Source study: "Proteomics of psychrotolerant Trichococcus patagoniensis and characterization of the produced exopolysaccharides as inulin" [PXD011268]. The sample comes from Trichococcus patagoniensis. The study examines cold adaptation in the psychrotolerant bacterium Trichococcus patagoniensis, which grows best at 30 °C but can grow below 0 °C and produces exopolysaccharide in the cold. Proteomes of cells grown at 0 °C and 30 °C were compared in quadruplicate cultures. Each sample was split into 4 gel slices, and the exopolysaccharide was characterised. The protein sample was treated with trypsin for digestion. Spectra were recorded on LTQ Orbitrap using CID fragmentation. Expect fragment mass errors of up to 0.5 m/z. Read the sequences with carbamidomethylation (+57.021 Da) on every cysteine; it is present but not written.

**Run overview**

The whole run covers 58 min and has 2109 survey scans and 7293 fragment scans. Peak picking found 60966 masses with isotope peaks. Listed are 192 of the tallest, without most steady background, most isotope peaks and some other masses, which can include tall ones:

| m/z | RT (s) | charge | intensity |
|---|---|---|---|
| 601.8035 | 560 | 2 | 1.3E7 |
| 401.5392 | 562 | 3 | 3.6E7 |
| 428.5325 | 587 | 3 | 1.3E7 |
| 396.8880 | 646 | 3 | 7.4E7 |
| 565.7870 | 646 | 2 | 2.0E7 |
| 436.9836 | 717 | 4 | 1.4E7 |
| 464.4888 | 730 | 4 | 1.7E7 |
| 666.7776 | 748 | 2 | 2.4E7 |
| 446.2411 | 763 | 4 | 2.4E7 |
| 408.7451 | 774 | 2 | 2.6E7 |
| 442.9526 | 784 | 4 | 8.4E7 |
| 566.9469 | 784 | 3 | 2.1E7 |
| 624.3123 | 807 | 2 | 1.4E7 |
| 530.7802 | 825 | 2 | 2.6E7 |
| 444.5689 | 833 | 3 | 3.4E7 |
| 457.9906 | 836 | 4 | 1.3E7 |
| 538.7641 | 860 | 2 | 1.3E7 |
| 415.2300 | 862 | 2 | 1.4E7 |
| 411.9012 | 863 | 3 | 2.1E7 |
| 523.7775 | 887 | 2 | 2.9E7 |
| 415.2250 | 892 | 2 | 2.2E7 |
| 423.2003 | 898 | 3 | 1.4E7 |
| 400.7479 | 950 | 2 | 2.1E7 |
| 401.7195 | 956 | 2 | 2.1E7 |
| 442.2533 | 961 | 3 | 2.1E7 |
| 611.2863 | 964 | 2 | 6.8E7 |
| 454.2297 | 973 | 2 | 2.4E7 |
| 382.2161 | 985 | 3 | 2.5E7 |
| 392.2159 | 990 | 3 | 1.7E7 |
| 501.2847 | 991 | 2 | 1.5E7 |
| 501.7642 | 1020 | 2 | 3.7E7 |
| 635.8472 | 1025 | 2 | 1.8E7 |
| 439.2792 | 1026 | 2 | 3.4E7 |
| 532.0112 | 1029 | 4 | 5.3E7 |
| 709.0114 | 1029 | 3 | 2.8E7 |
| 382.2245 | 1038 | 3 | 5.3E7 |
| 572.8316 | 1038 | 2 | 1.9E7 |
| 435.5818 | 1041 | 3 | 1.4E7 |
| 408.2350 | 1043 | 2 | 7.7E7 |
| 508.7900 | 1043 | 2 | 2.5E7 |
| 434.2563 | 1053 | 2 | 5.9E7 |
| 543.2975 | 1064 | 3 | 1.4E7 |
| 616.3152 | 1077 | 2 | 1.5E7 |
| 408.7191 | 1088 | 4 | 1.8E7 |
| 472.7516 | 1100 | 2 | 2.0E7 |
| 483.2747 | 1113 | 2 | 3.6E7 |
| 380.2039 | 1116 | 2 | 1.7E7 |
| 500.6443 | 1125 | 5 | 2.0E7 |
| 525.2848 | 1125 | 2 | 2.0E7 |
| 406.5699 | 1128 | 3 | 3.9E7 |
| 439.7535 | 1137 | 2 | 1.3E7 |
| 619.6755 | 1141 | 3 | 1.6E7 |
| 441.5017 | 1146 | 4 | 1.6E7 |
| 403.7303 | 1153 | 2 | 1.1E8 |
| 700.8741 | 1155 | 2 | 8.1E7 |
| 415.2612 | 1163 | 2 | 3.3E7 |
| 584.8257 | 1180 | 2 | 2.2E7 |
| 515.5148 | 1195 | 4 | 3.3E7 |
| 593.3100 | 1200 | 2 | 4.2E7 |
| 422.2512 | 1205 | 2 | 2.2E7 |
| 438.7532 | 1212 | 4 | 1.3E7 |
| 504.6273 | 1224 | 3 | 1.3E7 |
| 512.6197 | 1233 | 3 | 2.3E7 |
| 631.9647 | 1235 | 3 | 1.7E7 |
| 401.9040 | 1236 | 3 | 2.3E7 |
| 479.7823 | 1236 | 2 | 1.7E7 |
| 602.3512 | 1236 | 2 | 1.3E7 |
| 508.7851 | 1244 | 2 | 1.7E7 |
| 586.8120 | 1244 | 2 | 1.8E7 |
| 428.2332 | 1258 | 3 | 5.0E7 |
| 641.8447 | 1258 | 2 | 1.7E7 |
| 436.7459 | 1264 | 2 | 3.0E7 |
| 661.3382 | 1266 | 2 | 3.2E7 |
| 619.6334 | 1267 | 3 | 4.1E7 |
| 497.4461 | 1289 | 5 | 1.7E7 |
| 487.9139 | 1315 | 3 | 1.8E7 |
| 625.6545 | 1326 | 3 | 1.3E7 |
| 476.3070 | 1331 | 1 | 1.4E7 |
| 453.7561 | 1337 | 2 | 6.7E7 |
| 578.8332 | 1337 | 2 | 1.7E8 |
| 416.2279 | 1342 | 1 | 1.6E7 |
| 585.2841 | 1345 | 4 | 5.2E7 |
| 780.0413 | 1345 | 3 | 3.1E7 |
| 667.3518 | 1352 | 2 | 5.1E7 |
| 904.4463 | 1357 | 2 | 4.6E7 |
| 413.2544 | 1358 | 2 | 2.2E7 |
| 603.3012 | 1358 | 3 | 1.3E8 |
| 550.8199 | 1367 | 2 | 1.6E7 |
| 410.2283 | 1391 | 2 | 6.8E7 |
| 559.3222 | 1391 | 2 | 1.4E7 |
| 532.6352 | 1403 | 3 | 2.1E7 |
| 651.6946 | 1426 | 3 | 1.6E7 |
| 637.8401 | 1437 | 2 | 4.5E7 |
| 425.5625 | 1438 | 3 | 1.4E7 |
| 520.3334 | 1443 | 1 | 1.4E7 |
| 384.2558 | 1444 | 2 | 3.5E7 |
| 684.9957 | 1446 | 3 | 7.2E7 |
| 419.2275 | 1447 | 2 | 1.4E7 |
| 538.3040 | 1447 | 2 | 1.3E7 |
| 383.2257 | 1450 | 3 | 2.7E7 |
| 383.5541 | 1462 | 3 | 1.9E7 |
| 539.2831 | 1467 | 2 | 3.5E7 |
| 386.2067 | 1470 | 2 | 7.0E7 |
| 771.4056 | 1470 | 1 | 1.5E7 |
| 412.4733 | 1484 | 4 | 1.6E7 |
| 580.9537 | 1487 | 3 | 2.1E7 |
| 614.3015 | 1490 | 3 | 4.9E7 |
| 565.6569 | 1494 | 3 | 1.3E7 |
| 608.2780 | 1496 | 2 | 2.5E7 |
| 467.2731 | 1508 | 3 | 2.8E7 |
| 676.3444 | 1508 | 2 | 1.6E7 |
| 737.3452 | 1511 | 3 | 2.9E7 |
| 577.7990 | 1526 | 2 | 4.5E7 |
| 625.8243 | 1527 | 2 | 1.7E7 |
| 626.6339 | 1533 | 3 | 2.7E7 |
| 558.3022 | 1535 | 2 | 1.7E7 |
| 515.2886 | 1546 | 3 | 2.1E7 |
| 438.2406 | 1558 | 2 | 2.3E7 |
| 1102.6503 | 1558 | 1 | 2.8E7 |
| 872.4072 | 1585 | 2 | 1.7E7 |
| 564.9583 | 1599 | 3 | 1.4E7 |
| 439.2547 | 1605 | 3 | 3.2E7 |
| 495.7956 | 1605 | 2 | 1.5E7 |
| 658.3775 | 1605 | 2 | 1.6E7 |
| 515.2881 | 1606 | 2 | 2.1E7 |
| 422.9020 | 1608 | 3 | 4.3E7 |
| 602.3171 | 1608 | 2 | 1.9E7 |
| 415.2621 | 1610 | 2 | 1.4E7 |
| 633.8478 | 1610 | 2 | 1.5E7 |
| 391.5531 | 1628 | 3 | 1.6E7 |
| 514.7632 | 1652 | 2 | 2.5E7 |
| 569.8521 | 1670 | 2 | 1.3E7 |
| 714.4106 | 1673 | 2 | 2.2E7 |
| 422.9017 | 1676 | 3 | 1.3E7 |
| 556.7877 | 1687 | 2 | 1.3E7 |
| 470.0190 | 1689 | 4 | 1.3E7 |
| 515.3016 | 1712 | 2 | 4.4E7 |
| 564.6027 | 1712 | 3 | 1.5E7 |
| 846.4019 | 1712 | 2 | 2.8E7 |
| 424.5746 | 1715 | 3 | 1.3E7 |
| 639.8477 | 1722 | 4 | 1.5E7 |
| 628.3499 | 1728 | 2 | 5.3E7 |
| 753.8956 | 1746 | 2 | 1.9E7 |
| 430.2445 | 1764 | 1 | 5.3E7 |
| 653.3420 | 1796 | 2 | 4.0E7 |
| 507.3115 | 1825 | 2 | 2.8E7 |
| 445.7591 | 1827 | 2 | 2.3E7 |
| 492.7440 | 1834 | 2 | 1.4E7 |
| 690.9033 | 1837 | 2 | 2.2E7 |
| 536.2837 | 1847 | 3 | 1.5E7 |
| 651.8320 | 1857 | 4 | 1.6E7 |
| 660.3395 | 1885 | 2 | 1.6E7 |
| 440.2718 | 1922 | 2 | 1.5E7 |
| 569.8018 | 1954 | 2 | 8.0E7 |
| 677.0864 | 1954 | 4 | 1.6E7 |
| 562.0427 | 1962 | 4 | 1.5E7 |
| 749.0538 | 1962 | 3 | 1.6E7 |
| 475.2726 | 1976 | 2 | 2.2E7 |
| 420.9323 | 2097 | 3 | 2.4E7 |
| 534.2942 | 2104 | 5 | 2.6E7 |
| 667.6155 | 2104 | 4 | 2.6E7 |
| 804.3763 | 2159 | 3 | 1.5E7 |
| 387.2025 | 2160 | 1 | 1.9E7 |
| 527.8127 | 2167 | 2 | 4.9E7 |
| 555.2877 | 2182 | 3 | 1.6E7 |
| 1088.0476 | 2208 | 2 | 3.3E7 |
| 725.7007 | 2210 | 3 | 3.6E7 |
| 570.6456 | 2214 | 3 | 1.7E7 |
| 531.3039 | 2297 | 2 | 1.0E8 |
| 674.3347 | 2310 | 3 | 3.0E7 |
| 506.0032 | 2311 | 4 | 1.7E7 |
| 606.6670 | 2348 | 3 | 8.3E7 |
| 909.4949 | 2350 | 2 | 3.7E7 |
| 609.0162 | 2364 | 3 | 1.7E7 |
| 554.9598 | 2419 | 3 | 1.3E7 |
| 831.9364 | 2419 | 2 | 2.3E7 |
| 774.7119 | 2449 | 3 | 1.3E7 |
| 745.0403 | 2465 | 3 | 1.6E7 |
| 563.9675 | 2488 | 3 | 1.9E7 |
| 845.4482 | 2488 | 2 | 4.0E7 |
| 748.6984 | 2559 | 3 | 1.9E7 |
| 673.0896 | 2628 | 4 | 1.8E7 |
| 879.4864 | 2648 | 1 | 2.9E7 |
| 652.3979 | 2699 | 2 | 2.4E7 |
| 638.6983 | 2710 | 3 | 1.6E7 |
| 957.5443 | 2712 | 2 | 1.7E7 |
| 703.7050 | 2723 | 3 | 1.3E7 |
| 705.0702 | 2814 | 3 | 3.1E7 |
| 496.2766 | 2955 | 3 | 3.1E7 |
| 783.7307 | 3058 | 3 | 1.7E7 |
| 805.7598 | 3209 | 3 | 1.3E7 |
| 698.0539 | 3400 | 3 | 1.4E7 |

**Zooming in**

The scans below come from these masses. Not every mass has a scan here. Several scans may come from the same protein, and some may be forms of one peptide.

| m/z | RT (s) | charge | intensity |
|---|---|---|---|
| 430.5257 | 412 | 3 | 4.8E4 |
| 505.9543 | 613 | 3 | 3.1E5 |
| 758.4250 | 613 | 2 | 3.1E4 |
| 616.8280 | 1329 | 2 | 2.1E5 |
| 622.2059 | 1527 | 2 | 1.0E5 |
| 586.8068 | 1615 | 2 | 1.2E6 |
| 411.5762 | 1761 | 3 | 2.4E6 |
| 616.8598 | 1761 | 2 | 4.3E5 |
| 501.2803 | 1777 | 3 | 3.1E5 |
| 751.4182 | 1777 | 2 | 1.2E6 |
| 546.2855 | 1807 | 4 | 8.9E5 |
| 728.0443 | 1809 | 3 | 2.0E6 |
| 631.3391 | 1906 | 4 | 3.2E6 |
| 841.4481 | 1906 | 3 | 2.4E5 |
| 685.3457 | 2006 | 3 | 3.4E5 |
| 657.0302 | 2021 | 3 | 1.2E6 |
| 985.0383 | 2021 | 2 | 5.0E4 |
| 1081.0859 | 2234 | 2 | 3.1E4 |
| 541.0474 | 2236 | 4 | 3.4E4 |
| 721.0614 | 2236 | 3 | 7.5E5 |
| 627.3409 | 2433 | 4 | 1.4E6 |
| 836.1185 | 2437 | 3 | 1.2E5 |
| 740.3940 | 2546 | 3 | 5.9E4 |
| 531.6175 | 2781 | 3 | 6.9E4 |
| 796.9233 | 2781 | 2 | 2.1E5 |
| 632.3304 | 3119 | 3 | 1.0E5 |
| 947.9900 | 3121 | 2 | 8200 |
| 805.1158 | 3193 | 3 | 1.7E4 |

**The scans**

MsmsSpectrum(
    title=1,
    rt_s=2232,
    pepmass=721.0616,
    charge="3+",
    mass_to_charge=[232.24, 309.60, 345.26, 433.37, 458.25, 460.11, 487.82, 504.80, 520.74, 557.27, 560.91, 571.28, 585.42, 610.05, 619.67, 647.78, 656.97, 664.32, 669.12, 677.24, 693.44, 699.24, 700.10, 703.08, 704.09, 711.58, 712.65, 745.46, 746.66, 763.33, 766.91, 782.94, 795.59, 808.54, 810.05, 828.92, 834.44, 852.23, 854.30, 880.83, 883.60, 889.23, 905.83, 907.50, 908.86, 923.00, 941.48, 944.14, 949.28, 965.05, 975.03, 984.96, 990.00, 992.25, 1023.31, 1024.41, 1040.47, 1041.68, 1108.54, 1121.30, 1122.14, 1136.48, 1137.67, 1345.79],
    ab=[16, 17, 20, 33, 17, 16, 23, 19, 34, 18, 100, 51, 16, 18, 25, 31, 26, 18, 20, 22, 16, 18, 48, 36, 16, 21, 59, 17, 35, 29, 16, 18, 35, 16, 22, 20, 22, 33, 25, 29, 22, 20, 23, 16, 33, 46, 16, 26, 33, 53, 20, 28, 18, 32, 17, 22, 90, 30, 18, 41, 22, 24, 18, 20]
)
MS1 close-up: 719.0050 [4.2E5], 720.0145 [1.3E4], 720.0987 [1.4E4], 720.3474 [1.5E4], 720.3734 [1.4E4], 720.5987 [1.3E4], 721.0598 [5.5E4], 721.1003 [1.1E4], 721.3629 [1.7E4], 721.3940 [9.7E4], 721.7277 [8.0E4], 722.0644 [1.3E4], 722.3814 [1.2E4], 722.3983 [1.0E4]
Annotated peaks: 458.25 [y4+] | 571.28 [y5+ +I] | 1040.47 [y10+] | 520.74 [y10++] | 585.42 [y11++ +E] | 664.32 [y13++ +SA] | 700.10 [y14++ +A] | 763.33 [b7+] | 834.44 [b8+ +A] | 1121.30 [b11+ +SAE] | 610.05 [b12++ +P] | 746.66 [b15++ +GDT] | 795.59 [b16++ +V] | 852.23 [b17++ +I] | 908.86 [b18++ +L] | 782.94 [y16-H2O++] | 487.82 [b10-H2O++] | 984.96 [b20-H2O++] | 1122.14 [b11+ iso1]
Suggested sequence: EAIQHAIASAEPGDTVILLGR
Assignment confidence: very strong, 99%
Competing matches: -

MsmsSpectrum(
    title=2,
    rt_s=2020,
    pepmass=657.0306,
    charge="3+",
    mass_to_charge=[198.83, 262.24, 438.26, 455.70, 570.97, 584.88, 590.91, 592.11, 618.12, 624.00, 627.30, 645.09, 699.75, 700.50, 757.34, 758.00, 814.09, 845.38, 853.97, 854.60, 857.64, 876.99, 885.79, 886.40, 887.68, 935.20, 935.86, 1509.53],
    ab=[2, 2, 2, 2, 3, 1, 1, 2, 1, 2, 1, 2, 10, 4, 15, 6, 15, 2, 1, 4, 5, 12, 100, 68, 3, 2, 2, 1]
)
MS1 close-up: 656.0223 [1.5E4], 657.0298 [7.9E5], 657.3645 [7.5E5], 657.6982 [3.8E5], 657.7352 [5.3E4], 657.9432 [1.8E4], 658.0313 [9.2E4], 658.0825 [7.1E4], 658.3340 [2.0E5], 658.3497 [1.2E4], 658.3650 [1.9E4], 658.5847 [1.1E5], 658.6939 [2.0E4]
Annotated peaks: 592.11 [y5+] | 699.75 [y13++] | 757.34 [y14++ +D] | 814.09 [y15++ +L] | 857.64 [y16++ +S] | 885.79 [y17++ +G] | 935.86 [y18++ +V] | 570.97 [b6+] | 854.60 [b17++] | 876.99 [y17-H2O++]
Suggested sequence: VVGSLDPALNIGKISQDSR
Assignment confidence: strong, 90%
Competing matches: -

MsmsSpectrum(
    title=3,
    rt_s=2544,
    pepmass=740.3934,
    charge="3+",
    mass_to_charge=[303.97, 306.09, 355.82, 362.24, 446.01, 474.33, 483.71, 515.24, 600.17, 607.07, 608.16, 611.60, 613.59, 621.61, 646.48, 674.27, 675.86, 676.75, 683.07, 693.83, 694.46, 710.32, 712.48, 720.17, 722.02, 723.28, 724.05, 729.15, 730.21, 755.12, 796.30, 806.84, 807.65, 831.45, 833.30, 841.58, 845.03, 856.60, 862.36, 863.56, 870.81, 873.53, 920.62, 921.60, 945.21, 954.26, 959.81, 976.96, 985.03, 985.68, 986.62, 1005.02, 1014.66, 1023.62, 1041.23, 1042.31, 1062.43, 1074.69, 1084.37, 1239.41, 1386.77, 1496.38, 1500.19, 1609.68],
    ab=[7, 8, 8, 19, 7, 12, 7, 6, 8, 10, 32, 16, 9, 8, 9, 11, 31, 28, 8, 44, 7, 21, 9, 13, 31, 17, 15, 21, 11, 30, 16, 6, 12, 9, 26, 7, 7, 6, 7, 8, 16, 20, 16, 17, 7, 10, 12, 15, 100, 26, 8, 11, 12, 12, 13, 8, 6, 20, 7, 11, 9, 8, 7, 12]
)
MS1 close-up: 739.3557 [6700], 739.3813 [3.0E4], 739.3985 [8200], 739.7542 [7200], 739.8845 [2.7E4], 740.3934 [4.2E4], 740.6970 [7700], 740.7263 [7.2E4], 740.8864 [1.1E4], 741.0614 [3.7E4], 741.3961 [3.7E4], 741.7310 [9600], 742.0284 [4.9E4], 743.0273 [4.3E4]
Annotated peaks: 303.97 [y2+ +ER] | 474.33 [y4+ +LG] | 306.09 [y5++ +H] | 710.32 [y6+ +V] | 355.82 [y6++] | 608.16 [y11++] | 1386.77 [y13+ +GD] | 693.83 [y13++] | 806.84 [y15++ +IL] | 870.81 [y16++ +Q] | 920.62 [y17++ +V] | 985.03 [y18++ +E] | 607.07 [b5+] | 720.17 [b6+ +I] | 833.30 [b7+ +L] | 446.01 [b8++ +G] | 1239.41 [b11+ +DSF] | 755.12 [b14++ +GNV] | 873.53 [b16++ +VH] | 796.30 [b15-NH3++ or b15-H2O++]
Suggested sequence: HIEVQILGDSFGNVVHLGER
Assignment confidence: very strong, 99%
Competing matches: -

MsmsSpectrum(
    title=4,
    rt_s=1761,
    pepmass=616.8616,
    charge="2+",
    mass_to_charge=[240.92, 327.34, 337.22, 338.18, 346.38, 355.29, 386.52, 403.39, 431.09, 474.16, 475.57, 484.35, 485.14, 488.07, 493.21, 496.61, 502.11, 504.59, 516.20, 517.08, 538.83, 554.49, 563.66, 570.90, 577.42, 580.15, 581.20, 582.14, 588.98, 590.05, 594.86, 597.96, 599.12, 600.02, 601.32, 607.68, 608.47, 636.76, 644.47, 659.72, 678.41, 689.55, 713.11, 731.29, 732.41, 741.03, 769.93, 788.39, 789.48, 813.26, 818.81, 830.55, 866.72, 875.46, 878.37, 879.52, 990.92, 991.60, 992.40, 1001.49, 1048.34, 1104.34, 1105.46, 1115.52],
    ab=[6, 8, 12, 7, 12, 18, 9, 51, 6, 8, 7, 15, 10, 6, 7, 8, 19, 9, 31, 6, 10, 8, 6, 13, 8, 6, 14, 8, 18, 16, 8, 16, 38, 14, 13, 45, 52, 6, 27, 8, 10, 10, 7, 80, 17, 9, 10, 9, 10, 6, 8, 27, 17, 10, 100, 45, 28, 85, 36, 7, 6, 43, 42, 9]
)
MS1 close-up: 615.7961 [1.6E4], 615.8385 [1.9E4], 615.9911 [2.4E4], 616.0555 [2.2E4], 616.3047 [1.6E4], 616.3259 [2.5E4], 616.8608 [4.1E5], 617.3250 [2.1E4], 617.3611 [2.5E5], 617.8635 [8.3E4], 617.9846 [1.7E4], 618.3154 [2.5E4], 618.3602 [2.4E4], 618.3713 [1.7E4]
Annotated peaks: 403.39 [y4+] | 516.20 [y5+ +L] | 644.47 [y6+ +Q] | 731.29 [y7+ +S] | 878.37 [y8+ +F] | 991.60 [y9+ +L] | 1104.34 [y10+ +L] | 355.29 [b3+ +KLL] | 502.11 [b4+ +F] | 830.55 [b7+ +SQL] | 1001.49 [b9+ +GN] | 337.22 [b3-H2O+] | 484.35 [b4-H2O+] | 327.34 [a3+] | 474.16 [a4+] | 607.68 [precursor-H2O++] | 517.08 [y5+ iso1] | 732.41 [y7+ iso1] | 879.52 [y8+ iso1]
Suggested sequence: KLLFSQLGNGR
Assignment confidence: very strong, 99%
Competing matches: -

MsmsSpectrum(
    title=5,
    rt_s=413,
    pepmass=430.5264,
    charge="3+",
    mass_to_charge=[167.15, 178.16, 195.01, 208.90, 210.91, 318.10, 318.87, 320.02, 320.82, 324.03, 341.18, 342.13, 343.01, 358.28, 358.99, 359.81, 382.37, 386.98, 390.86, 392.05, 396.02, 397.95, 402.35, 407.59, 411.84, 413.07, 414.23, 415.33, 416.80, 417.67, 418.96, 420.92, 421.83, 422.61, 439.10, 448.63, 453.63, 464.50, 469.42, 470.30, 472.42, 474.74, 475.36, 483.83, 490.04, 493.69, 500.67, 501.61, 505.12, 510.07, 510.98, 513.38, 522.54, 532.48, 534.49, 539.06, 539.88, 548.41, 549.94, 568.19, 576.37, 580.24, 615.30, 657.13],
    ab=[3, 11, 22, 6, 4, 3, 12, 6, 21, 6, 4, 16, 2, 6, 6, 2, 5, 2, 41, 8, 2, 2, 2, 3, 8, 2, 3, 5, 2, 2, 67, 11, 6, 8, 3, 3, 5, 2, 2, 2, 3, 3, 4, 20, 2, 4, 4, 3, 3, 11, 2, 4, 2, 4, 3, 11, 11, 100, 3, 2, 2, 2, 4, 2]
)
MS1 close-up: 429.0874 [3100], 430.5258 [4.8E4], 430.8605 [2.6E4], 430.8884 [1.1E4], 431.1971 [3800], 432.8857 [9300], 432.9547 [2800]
Annotated peaks: 390.86 [y6++] | 483.83 [y8++ +AD] | 548.41 [y9++ +E] | 411.84 [y10+++ +H] | 195.01 [b2+ +GH] | 324.03 [b3+ +E] | 510.07 [b5+ +AD] | 510.98 [b5+ iso1]
Suggested sequence: GHEADYNDRGR
Assignment confidence: strong, 90%
Competing matches: -

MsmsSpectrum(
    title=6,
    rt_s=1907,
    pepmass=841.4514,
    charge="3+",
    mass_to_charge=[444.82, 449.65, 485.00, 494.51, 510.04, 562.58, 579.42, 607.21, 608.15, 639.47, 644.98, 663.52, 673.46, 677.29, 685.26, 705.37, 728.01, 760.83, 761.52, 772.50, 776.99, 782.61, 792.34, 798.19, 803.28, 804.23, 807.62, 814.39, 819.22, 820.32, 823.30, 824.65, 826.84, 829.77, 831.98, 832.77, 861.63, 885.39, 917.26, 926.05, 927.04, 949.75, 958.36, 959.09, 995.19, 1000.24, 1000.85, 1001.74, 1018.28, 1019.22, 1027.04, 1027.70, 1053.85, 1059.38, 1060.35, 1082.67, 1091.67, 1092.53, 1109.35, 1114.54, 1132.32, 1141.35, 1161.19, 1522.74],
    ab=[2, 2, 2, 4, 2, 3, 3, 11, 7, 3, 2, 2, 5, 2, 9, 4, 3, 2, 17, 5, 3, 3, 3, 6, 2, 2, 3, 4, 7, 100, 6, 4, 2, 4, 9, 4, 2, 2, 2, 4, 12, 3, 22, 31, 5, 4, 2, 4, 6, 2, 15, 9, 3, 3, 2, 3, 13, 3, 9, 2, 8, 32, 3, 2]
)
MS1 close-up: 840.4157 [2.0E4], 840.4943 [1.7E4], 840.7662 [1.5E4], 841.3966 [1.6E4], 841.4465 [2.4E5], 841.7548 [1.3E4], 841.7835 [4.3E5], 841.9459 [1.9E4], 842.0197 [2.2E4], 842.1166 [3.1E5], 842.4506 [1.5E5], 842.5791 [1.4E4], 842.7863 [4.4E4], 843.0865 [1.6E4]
Annotated peaks: 673.46 [y5+] | 772.50 [y6+ +V] | 958.36 [y17++] | 1027.04 [y18++ +H] | 685.26 [y18+++] | 1091.67 [y19++ +E] | 1141.35 [y20++ +V] | 705.37 [b13++] | 1522.74 [b14+ +I] | 1109.35 [b20-H2O++] | 607.21 [b5+ or y16+++] | 761.52 [y20+++ or b14++]
Suggested sequence: IQVEHPVTEM[Oxidation]ATGIDIVKEQLR
Assignment confidence: very strong, 99%
Competing matches: -

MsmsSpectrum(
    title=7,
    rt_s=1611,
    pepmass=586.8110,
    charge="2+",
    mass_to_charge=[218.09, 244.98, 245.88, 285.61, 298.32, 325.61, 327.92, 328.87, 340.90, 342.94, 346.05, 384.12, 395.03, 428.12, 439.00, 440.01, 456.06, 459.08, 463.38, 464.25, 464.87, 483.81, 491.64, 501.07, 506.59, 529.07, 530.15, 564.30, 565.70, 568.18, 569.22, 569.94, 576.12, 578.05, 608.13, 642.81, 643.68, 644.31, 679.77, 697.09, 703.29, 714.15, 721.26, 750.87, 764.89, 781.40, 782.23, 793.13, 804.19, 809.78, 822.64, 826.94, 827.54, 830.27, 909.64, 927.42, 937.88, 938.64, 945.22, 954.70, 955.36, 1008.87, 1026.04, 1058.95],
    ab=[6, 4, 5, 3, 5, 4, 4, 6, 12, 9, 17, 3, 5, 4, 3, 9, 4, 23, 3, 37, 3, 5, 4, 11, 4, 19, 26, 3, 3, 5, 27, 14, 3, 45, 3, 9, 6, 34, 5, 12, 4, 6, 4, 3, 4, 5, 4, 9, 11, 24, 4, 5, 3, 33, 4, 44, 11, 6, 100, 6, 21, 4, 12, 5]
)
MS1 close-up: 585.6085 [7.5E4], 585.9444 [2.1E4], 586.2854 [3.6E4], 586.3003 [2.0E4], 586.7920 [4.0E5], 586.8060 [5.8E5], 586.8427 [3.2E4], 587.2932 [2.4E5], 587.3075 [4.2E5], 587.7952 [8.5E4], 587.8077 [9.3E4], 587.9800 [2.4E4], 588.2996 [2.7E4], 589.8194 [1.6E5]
Annotated peaks: 218.09 [y2+ +AK] | 346.05 [y3+ +Q] | 459.08 [y4+ +L] | 530.15 [y5+ +A] | 644.31 [y6+ +N] | 830.27 [y7+ +W] | 945.22 [y8+ +D] | 342.94 [b3+ +LND] | 529.07 [b4+ +W] | 714.15 [b6+ +NA] | 955.36 [b8+ +LQ] | 464.25 [y8-H2O++] | 697.09 [b6-NH3+] | 501.07 [a4+] | 578.05 [precursor-H2O++]
Suggested sequence: LNDWNALQAK
Assignment confidence: very strong, 99%
Competing matches: -

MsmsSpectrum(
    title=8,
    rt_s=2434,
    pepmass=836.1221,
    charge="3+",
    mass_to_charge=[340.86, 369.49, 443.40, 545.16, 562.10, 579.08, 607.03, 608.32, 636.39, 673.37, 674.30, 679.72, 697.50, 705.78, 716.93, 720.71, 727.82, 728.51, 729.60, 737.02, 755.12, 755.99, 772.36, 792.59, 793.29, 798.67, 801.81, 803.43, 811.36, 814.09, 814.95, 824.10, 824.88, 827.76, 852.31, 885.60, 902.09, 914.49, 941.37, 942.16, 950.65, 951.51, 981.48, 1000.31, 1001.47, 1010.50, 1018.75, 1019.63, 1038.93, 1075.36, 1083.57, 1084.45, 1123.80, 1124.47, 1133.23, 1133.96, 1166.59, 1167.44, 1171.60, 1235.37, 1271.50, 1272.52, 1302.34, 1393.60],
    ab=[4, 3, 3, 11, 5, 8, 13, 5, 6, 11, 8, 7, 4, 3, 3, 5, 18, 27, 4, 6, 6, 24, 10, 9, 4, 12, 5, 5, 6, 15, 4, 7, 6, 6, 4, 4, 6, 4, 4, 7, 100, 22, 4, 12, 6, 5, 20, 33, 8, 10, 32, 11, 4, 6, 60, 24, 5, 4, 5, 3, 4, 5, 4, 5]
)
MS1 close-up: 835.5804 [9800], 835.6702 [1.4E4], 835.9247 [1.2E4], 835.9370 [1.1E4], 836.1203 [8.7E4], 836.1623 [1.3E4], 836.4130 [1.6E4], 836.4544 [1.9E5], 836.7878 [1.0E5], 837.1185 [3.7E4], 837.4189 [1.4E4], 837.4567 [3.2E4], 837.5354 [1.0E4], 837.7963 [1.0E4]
Relative to scan 6, the neutral mass is about 15.99 Da lighter. The peaks in common include scan 6's y5+ and y6+. Shifted by that mass, divided by the ion's charge: that scan's y17++ to 950.65, y18++ to 1018.75, y19++ to 1083.57, y20++ to 1133.23.
Annotated peaks: 545.16 [y4+] | 673.37 [y5+ +K] | 772.36 [y6+ +V] | 885.60 [y7+ +I] | 1000.31 [y8+ +D] | 1271.50 [y11+ +TGI] | 636.39 [y11++] | 801.81 [y14++ +EMA] | 852.31 [y15++ +T] | 902.09 [y16++ +V] | 950.65 [y17++ +P] | 1018.75 [y18++ +H] | 1083.57 [y19++ +E] | 1133.23 [y20++ +V] | 755.99 [y20+++] | 798.67 [y21+++ +Q] | 607.03 [b5+] | 803.43 [b7+ +PV] | 1235.37 [b11+] | 1393.60 [b13+ +TG] | 811.36 [b15++ +ID] | 981.48 [b18++ +IVK] | 1166.59 [b21++ +EQL] | 728.51 [y13-H2O++] | 1001.47 [y8+ iso1]
Suggested sequence: IQVEHPVTEMATGIDIVKEQLR
Assignment confidence: very strong, 99%
Competing matches: -

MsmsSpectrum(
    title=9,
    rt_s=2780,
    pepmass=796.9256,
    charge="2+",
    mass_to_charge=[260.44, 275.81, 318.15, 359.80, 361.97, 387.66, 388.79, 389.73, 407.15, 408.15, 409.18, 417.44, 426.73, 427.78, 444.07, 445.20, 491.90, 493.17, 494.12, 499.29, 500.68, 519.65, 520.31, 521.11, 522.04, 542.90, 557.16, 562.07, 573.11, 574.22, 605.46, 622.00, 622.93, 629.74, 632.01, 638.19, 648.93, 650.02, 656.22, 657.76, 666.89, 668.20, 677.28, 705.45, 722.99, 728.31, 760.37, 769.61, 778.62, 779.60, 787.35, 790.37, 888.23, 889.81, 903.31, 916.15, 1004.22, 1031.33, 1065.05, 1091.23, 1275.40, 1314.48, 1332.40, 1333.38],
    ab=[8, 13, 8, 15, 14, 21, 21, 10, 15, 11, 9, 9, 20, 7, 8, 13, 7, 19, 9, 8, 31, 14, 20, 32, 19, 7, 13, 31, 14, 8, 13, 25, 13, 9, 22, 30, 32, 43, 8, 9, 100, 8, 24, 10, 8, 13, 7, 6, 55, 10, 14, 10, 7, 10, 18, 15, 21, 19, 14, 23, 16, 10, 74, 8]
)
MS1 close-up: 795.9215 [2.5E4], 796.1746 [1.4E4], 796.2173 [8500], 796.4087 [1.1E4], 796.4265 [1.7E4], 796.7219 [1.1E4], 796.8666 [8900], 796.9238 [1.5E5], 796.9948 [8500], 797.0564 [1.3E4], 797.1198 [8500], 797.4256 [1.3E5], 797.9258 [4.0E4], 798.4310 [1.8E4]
Annotated peaks: 562.07 [y5+] | 903.31 [y8+ +IID] | 1004.22 [y9+ +T] | 1091.23 [y10+ +S] | 638.19 [y12++ +PS] | 1332.40 [y13+ +G] | 666.89 [y13++] | 916.15 [b9+] | 1031.33 [b10+ +D] | 1314.48 [b13-H2O+] | 888.23 [a9+] | 1275.40 [y12+ or b12+] | 1333.38 [y13+ iso1]
Suggested sequence: FIGPSSTIIDLMGNK
Assignment confidence: very strong, 99%
Competing matches: -

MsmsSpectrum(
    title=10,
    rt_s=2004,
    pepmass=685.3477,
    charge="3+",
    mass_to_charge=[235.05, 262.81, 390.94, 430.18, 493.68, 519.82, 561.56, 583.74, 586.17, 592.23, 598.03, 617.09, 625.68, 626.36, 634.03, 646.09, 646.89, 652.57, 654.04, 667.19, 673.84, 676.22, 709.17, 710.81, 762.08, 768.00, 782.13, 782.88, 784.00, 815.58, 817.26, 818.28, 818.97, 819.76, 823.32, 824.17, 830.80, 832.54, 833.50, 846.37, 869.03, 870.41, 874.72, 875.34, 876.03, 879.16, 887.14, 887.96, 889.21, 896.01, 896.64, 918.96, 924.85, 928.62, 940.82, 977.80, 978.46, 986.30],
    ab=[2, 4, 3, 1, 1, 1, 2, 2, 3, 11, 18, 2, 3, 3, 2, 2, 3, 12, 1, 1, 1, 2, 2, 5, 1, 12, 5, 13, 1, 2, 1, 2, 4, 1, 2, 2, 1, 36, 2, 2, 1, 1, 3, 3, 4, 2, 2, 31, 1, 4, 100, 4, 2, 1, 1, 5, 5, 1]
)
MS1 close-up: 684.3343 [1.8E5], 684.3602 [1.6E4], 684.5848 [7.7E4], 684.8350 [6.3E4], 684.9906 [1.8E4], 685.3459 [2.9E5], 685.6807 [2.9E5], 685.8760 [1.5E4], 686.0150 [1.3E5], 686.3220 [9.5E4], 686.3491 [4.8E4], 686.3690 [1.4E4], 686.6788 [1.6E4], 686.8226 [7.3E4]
Annotated peaks: 625.68 [y12++] | 768.00 [y15++ +NGL] | 832.54 [y16++ +E] | 896.64 [y17++ +Q] | 598.03 [y17+++] | 977.80 [y18++ +Y] | 652.57 [y18+++] | 262.81 [b2+ +VY] | 390.94 [b3+ +Q] | 818.97 [b15++] | 918.96 [b17++ +AE] | 592.23 [y17-NH3+++ or y17-H2O+++]
Suggested sequence: VYQENGLEAAFSQAKAEAK
Assignment confidence: very strong, 99%
Competing matches: -

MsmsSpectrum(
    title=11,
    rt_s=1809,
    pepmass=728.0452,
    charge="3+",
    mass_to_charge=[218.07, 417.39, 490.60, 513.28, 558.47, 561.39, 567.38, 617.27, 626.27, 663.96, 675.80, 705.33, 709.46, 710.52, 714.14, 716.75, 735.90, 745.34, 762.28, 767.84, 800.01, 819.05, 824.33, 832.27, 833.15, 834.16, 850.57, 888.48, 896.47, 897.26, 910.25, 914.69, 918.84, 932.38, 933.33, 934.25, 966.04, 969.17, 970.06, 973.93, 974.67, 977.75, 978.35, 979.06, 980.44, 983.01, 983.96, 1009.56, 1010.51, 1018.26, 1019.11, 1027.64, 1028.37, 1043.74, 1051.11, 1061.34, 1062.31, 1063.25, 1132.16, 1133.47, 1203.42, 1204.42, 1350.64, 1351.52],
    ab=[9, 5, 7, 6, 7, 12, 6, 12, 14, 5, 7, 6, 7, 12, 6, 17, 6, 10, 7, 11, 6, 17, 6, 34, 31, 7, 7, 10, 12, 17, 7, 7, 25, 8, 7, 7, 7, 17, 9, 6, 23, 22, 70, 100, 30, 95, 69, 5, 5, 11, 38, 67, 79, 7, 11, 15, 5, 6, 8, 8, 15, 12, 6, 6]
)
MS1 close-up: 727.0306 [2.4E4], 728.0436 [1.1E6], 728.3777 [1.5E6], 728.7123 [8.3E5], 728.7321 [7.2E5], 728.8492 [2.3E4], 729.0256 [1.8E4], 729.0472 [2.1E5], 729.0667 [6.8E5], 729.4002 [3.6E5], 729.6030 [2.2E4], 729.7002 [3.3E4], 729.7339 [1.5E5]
Compared with scan 10, the neutral mass is about 128.09 Da heavier. Shared peaks include scan 10's y15++ and y17++. Moved by the same mass, divided by the ion's charge: that scan's b17++ to 983.01 (b18++ here).
Annotated peaks: 218.07 [y2+ +AK] | 617.27 [y6+] | 745.34 [y7+ +Q] | 832.27 [y8+ +S] | 561.39 [y11++ +AAF] | 626.27 [y12++ +E] | 767.84 [y15++ +NGL] | 896.47 [y17++ +QE] | 978.35 [y18++ +Y] | 1027.64 [y19++ +V] | 762.28 [b6+] | 932.38 [b8+ +GL] | 1061.34 [b9+ +E] | 1203.42 [b11+ +AA] | 1350.64 [b12+ +F] | 675.80 [b12++] | 918.84 [b17++] | 983.01 [b18++ +E] | 973.93 [b18-H2O++] | 1018.26 [b19++ or y19-H2O++] | 1062.31 [b9+ iso1] | 1204.42 [b11+ iso1] | 1351.52 [b12+ iso1]
Suggested sequence: KVYQENGLEAAFSQAKAEAK
Assignment confidence: very strong, 99%
Competing matches: -

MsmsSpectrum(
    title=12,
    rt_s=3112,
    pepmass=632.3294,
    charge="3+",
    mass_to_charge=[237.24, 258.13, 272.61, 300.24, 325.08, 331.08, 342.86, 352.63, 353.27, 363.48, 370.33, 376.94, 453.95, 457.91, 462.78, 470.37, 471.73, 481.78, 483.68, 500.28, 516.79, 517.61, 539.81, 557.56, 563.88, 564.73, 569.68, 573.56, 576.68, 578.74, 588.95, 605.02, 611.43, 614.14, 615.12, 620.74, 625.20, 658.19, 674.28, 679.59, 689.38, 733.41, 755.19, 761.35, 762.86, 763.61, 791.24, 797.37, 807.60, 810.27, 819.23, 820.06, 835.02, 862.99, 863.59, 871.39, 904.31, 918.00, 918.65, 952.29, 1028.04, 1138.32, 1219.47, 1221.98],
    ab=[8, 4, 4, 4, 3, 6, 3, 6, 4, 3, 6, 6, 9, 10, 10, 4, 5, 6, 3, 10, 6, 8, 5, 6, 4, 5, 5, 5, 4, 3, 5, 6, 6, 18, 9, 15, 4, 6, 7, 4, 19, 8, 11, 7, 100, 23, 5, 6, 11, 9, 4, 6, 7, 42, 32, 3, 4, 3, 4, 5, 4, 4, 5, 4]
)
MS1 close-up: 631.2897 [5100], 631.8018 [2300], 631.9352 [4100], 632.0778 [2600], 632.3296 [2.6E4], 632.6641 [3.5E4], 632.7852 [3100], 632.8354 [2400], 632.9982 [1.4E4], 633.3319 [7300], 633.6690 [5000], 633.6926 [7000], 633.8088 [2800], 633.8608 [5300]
Annotated peaks: 658.19 [y5+] | 904.31 [y7+ +FV] | 516.79 [y8++ +Q] | 689.38 [y11++ +DMV] | 762.86 [y12++ +F] | 862.99 [y14++ +SI] | 258.13 [b3+ +GLS] | 1138.32 [b10+] | 453.95 [y11-H2O+++] | 810.27 [y13-H2O++] | 500.28 [b5-H2O+]
Suggested sequence: GLSIFDMVQFVPKEER
Assignment confidence: very strong, 99%
Competing matches: -

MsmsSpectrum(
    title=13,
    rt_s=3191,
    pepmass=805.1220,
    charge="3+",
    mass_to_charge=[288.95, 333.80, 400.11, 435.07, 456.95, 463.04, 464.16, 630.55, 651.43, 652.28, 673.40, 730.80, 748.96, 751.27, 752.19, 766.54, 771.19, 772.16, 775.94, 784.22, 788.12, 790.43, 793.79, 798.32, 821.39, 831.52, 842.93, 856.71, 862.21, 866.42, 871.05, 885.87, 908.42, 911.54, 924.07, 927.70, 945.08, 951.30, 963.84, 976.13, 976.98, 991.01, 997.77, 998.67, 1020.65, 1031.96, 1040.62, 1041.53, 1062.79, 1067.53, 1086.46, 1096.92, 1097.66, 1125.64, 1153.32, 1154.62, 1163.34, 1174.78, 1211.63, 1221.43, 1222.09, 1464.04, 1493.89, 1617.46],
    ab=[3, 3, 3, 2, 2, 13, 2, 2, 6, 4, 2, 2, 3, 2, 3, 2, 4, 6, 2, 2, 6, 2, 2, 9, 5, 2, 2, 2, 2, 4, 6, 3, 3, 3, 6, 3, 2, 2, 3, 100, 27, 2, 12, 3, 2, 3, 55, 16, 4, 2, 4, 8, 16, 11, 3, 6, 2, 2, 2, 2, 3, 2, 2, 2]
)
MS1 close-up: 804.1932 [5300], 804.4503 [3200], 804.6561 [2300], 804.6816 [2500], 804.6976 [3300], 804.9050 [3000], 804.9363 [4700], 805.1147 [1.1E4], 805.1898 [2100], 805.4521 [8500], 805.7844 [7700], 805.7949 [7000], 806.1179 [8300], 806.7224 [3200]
Annotated peaks: 798.32 [y7+] | 911.54 [y8+ +I] | 821.39 [y14++] | 871.05 [y15++ +V] | 927.70 [y16++ +L] | 976.13 [y17++ +P] | 1096.92 [y19++ +IE] | 1125.64 [y20++ +G] | 463.04 [b4+] | 772.16 [b7+ +PLV] | 856.71 [b15++] | 963.84 [b17++ +LT] | 1020.65 [b18++ +L] | 435.07 [a4+] | 1040.62 [y9+ or y18++] | 464.16 [b4+ iso1]
Suggested sequence: YGIEPLVTLSHYEIPLTLVQK
Assignment confidence: very strong, 99%
Competing matches: -

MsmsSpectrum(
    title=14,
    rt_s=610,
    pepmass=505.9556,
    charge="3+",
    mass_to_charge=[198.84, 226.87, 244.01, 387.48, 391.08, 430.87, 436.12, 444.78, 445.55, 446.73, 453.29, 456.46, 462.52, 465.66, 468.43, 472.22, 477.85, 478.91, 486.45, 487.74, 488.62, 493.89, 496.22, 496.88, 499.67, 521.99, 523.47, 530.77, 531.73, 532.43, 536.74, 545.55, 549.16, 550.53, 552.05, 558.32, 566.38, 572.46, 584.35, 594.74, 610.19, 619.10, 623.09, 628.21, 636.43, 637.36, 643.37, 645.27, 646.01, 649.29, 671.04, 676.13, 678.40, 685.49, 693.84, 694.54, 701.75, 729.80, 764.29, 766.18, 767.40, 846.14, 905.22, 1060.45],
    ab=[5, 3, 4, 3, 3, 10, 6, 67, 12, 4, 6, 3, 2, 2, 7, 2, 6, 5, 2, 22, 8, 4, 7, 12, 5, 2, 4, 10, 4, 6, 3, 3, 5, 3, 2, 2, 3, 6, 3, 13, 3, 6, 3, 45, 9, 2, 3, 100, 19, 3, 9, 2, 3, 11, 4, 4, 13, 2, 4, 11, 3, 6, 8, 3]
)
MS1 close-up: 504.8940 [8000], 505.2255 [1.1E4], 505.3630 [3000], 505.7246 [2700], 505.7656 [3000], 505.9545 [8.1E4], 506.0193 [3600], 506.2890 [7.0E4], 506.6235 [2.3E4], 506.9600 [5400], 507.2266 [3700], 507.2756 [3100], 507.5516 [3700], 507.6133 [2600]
Annotated peaks: 444.78 [y8++] | 1060.45 [y10+ +GD] | 530.77 [y10++] | 594.74 [y11++ +K] | 645.27 [y12++ +T] | 430.87 [y12+++] | 701.75 [y13++ +I] | 456.46 [b4+] | 628.21 [b6+ +GD] | 685.49 [b13++] | 636.43 [y12-H2O++]
Suggested sequence: IITKGDNRSEAIAK
Assignment confidence: very strong, 99%
Competing matches: -

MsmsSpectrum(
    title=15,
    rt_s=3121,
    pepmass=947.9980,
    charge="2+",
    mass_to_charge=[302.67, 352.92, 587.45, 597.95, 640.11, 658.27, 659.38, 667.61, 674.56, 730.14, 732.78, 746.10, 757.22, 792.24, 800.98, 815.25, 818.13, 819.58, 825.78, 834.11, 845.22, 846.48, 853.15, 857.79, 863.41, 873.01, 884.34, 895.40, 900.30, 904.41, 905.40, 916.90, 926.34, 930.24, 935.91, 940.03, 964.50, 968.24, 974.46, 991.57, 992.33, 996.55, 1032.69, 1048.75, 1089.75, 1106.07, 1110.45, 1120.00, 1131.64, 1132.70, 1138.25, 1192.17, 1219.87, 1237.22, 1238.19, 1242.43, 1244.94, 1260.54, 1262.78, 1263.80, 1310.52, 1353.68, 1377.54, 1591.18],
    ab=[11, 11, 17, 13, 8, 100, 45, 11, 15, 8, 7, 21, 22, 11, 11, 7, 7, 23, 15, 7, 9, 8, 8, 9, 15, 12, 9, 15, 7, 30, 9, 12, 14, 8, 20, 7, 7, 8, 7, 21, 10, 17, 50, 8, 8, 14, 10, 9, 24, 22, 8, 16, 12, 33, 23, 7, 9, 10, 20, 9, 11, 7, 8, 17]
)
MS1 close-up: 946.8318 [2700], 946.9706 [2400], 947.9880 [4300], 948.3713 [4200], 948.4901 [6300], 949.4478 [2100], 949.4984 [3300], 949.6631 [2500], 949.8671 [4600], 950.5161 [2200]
Annotated peaks: 658.27 [y5+] | 757.22 [y6+ +V] | 904.41 [y7+ +F] | 1032.69 [y8+ +Q] | 1131.64 [y9+ +V] | 1262.78 [y10+ +M] | 1377.54 [y11+ +D] | 819.58 [y13++ +IF] | 863.41 [b8+] | 991.57 [b9+ +Q] | 974.46 [b9-NH3+] | 659.38 [y5+ iso1] | 905.40 [y7+ iso1] | 1132.70 [y9+ iso1] | 1263.80 [y10+ iso1]
Suggested sequence: GLSIFDMVQFVPKEER
Assignment confidence: very strong, 99%
Competing matches: -

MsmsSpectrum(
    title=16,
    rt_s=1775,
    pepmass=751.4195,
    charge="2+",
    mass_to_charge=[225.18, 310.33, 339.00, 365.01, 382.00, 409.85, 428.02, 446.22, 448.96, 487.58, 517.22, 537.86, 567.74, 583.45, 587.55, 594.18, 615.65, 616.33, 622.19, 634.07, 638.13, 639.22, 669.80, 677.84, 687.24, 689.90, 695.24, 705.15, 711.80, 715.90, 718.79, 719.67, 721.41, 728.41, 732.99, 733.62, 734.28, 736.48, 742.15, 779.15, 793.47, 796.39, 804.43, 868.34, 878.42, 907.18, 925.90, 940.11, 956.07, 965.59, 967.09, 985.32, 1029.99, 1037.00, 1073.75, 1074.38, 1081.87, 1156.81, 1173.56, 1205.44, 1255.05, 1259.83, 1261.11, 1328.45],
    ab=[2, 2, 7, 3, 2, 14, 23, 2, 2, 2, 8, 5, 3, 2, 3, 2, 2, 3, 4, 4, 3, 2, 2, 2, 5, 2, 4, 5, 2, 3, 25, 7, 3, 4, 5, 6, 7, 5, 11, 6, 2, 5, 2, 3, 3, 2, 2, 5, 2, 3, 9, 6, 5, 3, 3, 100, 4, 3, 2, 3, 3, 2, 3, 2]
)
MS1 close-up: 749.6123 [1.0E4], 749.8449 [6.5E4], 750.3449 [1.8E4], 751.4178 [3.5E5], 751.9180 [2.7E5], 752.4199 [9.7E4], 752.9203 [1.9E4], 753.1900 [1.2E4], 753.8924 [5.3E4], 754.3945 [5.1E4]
Annotated peaks: 517.22 [y5+] | 616.33 [y6+ +V] | 779.15 [y7+ +Y] | 878.42 [y8+ +V] | 1074.38 [y10+ +PV] | 1173.56 [y11+ +V] | 428.02 [b5+] | 985.32 [b10+] | 409.85 [b5-H2O+] | 705.15 [b8-H2O+] | 868.34 [b9-H2O+] | 695.24 [a8+] | 742.15 [precursor-H2O++]
Suggested sequence: VAASVPVVYVPDTGK
Assignment confidence: very strong, 99%
Competing matches: -

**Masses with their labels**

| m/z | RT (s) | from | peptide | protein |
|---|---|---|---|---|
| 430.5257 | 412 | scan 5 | GHEADYNDRGR | murE |
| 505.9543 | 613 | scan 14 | IITKGDNRSEAIAK | Biotin carboxylase (A0A2T5IKF4) |
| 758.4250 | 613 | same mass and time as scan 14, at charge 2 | IITKGDNRSEAIAK | Biotin carboxylase (A0A2T5IKF4) |
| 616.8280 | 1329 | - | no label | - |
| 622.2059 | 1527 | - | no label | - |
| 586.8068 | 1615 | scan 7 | LNDWNALQAK | Formate acetyltransferase (A0A2T5IM95) |
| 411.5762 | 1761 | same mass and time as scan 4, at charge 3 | KLLFSQLGNGR | murE |
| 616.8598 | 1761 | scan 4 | KLLFSQLGNGR | murE |
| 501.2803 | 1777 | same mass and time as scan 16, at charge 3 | VAASVPVVYVPDTGK | murE |
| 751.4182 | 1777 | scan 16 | VAASVPVVYVPDTGK | murE |
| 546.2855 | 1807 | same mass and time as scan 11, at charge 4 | KVYQENGLEAAFSQAKAEAK | Biotin carboxylase (A0A2T5IKF4) |
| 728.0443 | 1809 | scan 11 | KVYQENGLEAAFSQAKAEAK | Biotin carboxylase (A0A2T5IKF4) |
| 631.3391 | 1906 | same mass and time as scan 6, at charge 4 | IQVEHPVTEM[Oxidation]ATGIDIVKEQLR | Biotin carboxylase (A0A2T5IKF4) |
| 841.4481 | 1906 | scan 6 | IQVEHPVTEM[Oxidation]ATGIDIVKEQLR | Biotin carboxylase (A0A2T5IKF4) |
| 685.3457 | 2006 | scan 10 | VYQENGLEAAFSQAKAEAK | Biotin carboxylase (A0A2T5IKF4) |
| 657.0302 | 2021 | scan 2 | VVGSLDPALNIGKISQDSR | murE |
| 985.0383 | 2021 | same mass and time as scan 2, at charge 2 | VVGSLDPALNIGKISQDSR | murE |
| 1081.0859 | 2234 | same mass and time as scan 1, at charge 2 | EAIQHAIASAEPGDTVILLGR | murE |
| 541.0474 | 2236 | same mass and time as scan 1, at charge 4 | EAIQHAIASAEPGDTVILLGR | murE |
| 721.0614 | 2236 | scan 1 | EAIQHAIASAEPGDTVILLGR | murE |
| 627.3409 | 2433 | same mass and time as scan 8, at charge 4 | IQVEHPVTEMATGIDIVKEQLR | Biotin carboxylase (A0A2T5IKF4) |
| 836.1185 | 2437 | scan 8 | IQVEHPVTEMATGIDIVKEQLR | Biotin carboxylase (A0A2T5IKF4) |
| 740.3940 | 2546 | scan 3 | HIEVQILGDSFGNVVHLGER | Biotin carboxylase (A0A2T5IKF4) |
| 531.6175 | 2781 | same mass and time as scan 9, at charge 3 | FIGPSSTIIDLMGNK | Biotin carboxylase (A0A2T5IKF4) |
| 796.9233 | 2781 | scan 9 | FIGPSSTIIDLMGNK | Biotin carboxylase (A0A2T5IKF4) |
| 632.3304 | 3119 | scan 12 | GLSIFDMVQFVPKEER | 6-phospho-beta-glucosidase (A0A2T5IFU4) |
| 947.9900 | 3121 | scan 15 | GLSIFDMVQFVPKEER | 6-phospho-beta-glucosidase (A0A2T5IFU4) |
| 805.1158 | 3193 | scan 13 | YGIEPLVTLSHYEIPLTLVQK | 6-phospho-beta-glucosidase (A0A2T5IFU4) |

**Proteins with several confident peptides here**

- Scans 1, 2, 4, 5 and 16: 5 peptides of UDP-N-acetylmuramyl-tripeptide synthetase (murE, A0A2T5IMI4). These scans cover residues 15-33, 75-89, 223-233 and 444-475 of its 497 residues.
- Scans 3, 6, 8, 9, 10, 11 and 14: 6 peptides of Biotin carboxylase (C8U37_10971, A0A2T5IKF4). These scans cover residues 102-116, 170-189, 208-227, 293-314 and 390-403 of its 458 residues.
- Scans 12, 13 and 15: 2 peptides of 6-phospho-beta-glucosidase (C8U37_11659, A0A2T5IFU4). These scans cover residues 28-43 and 132-152 of its 481 residues.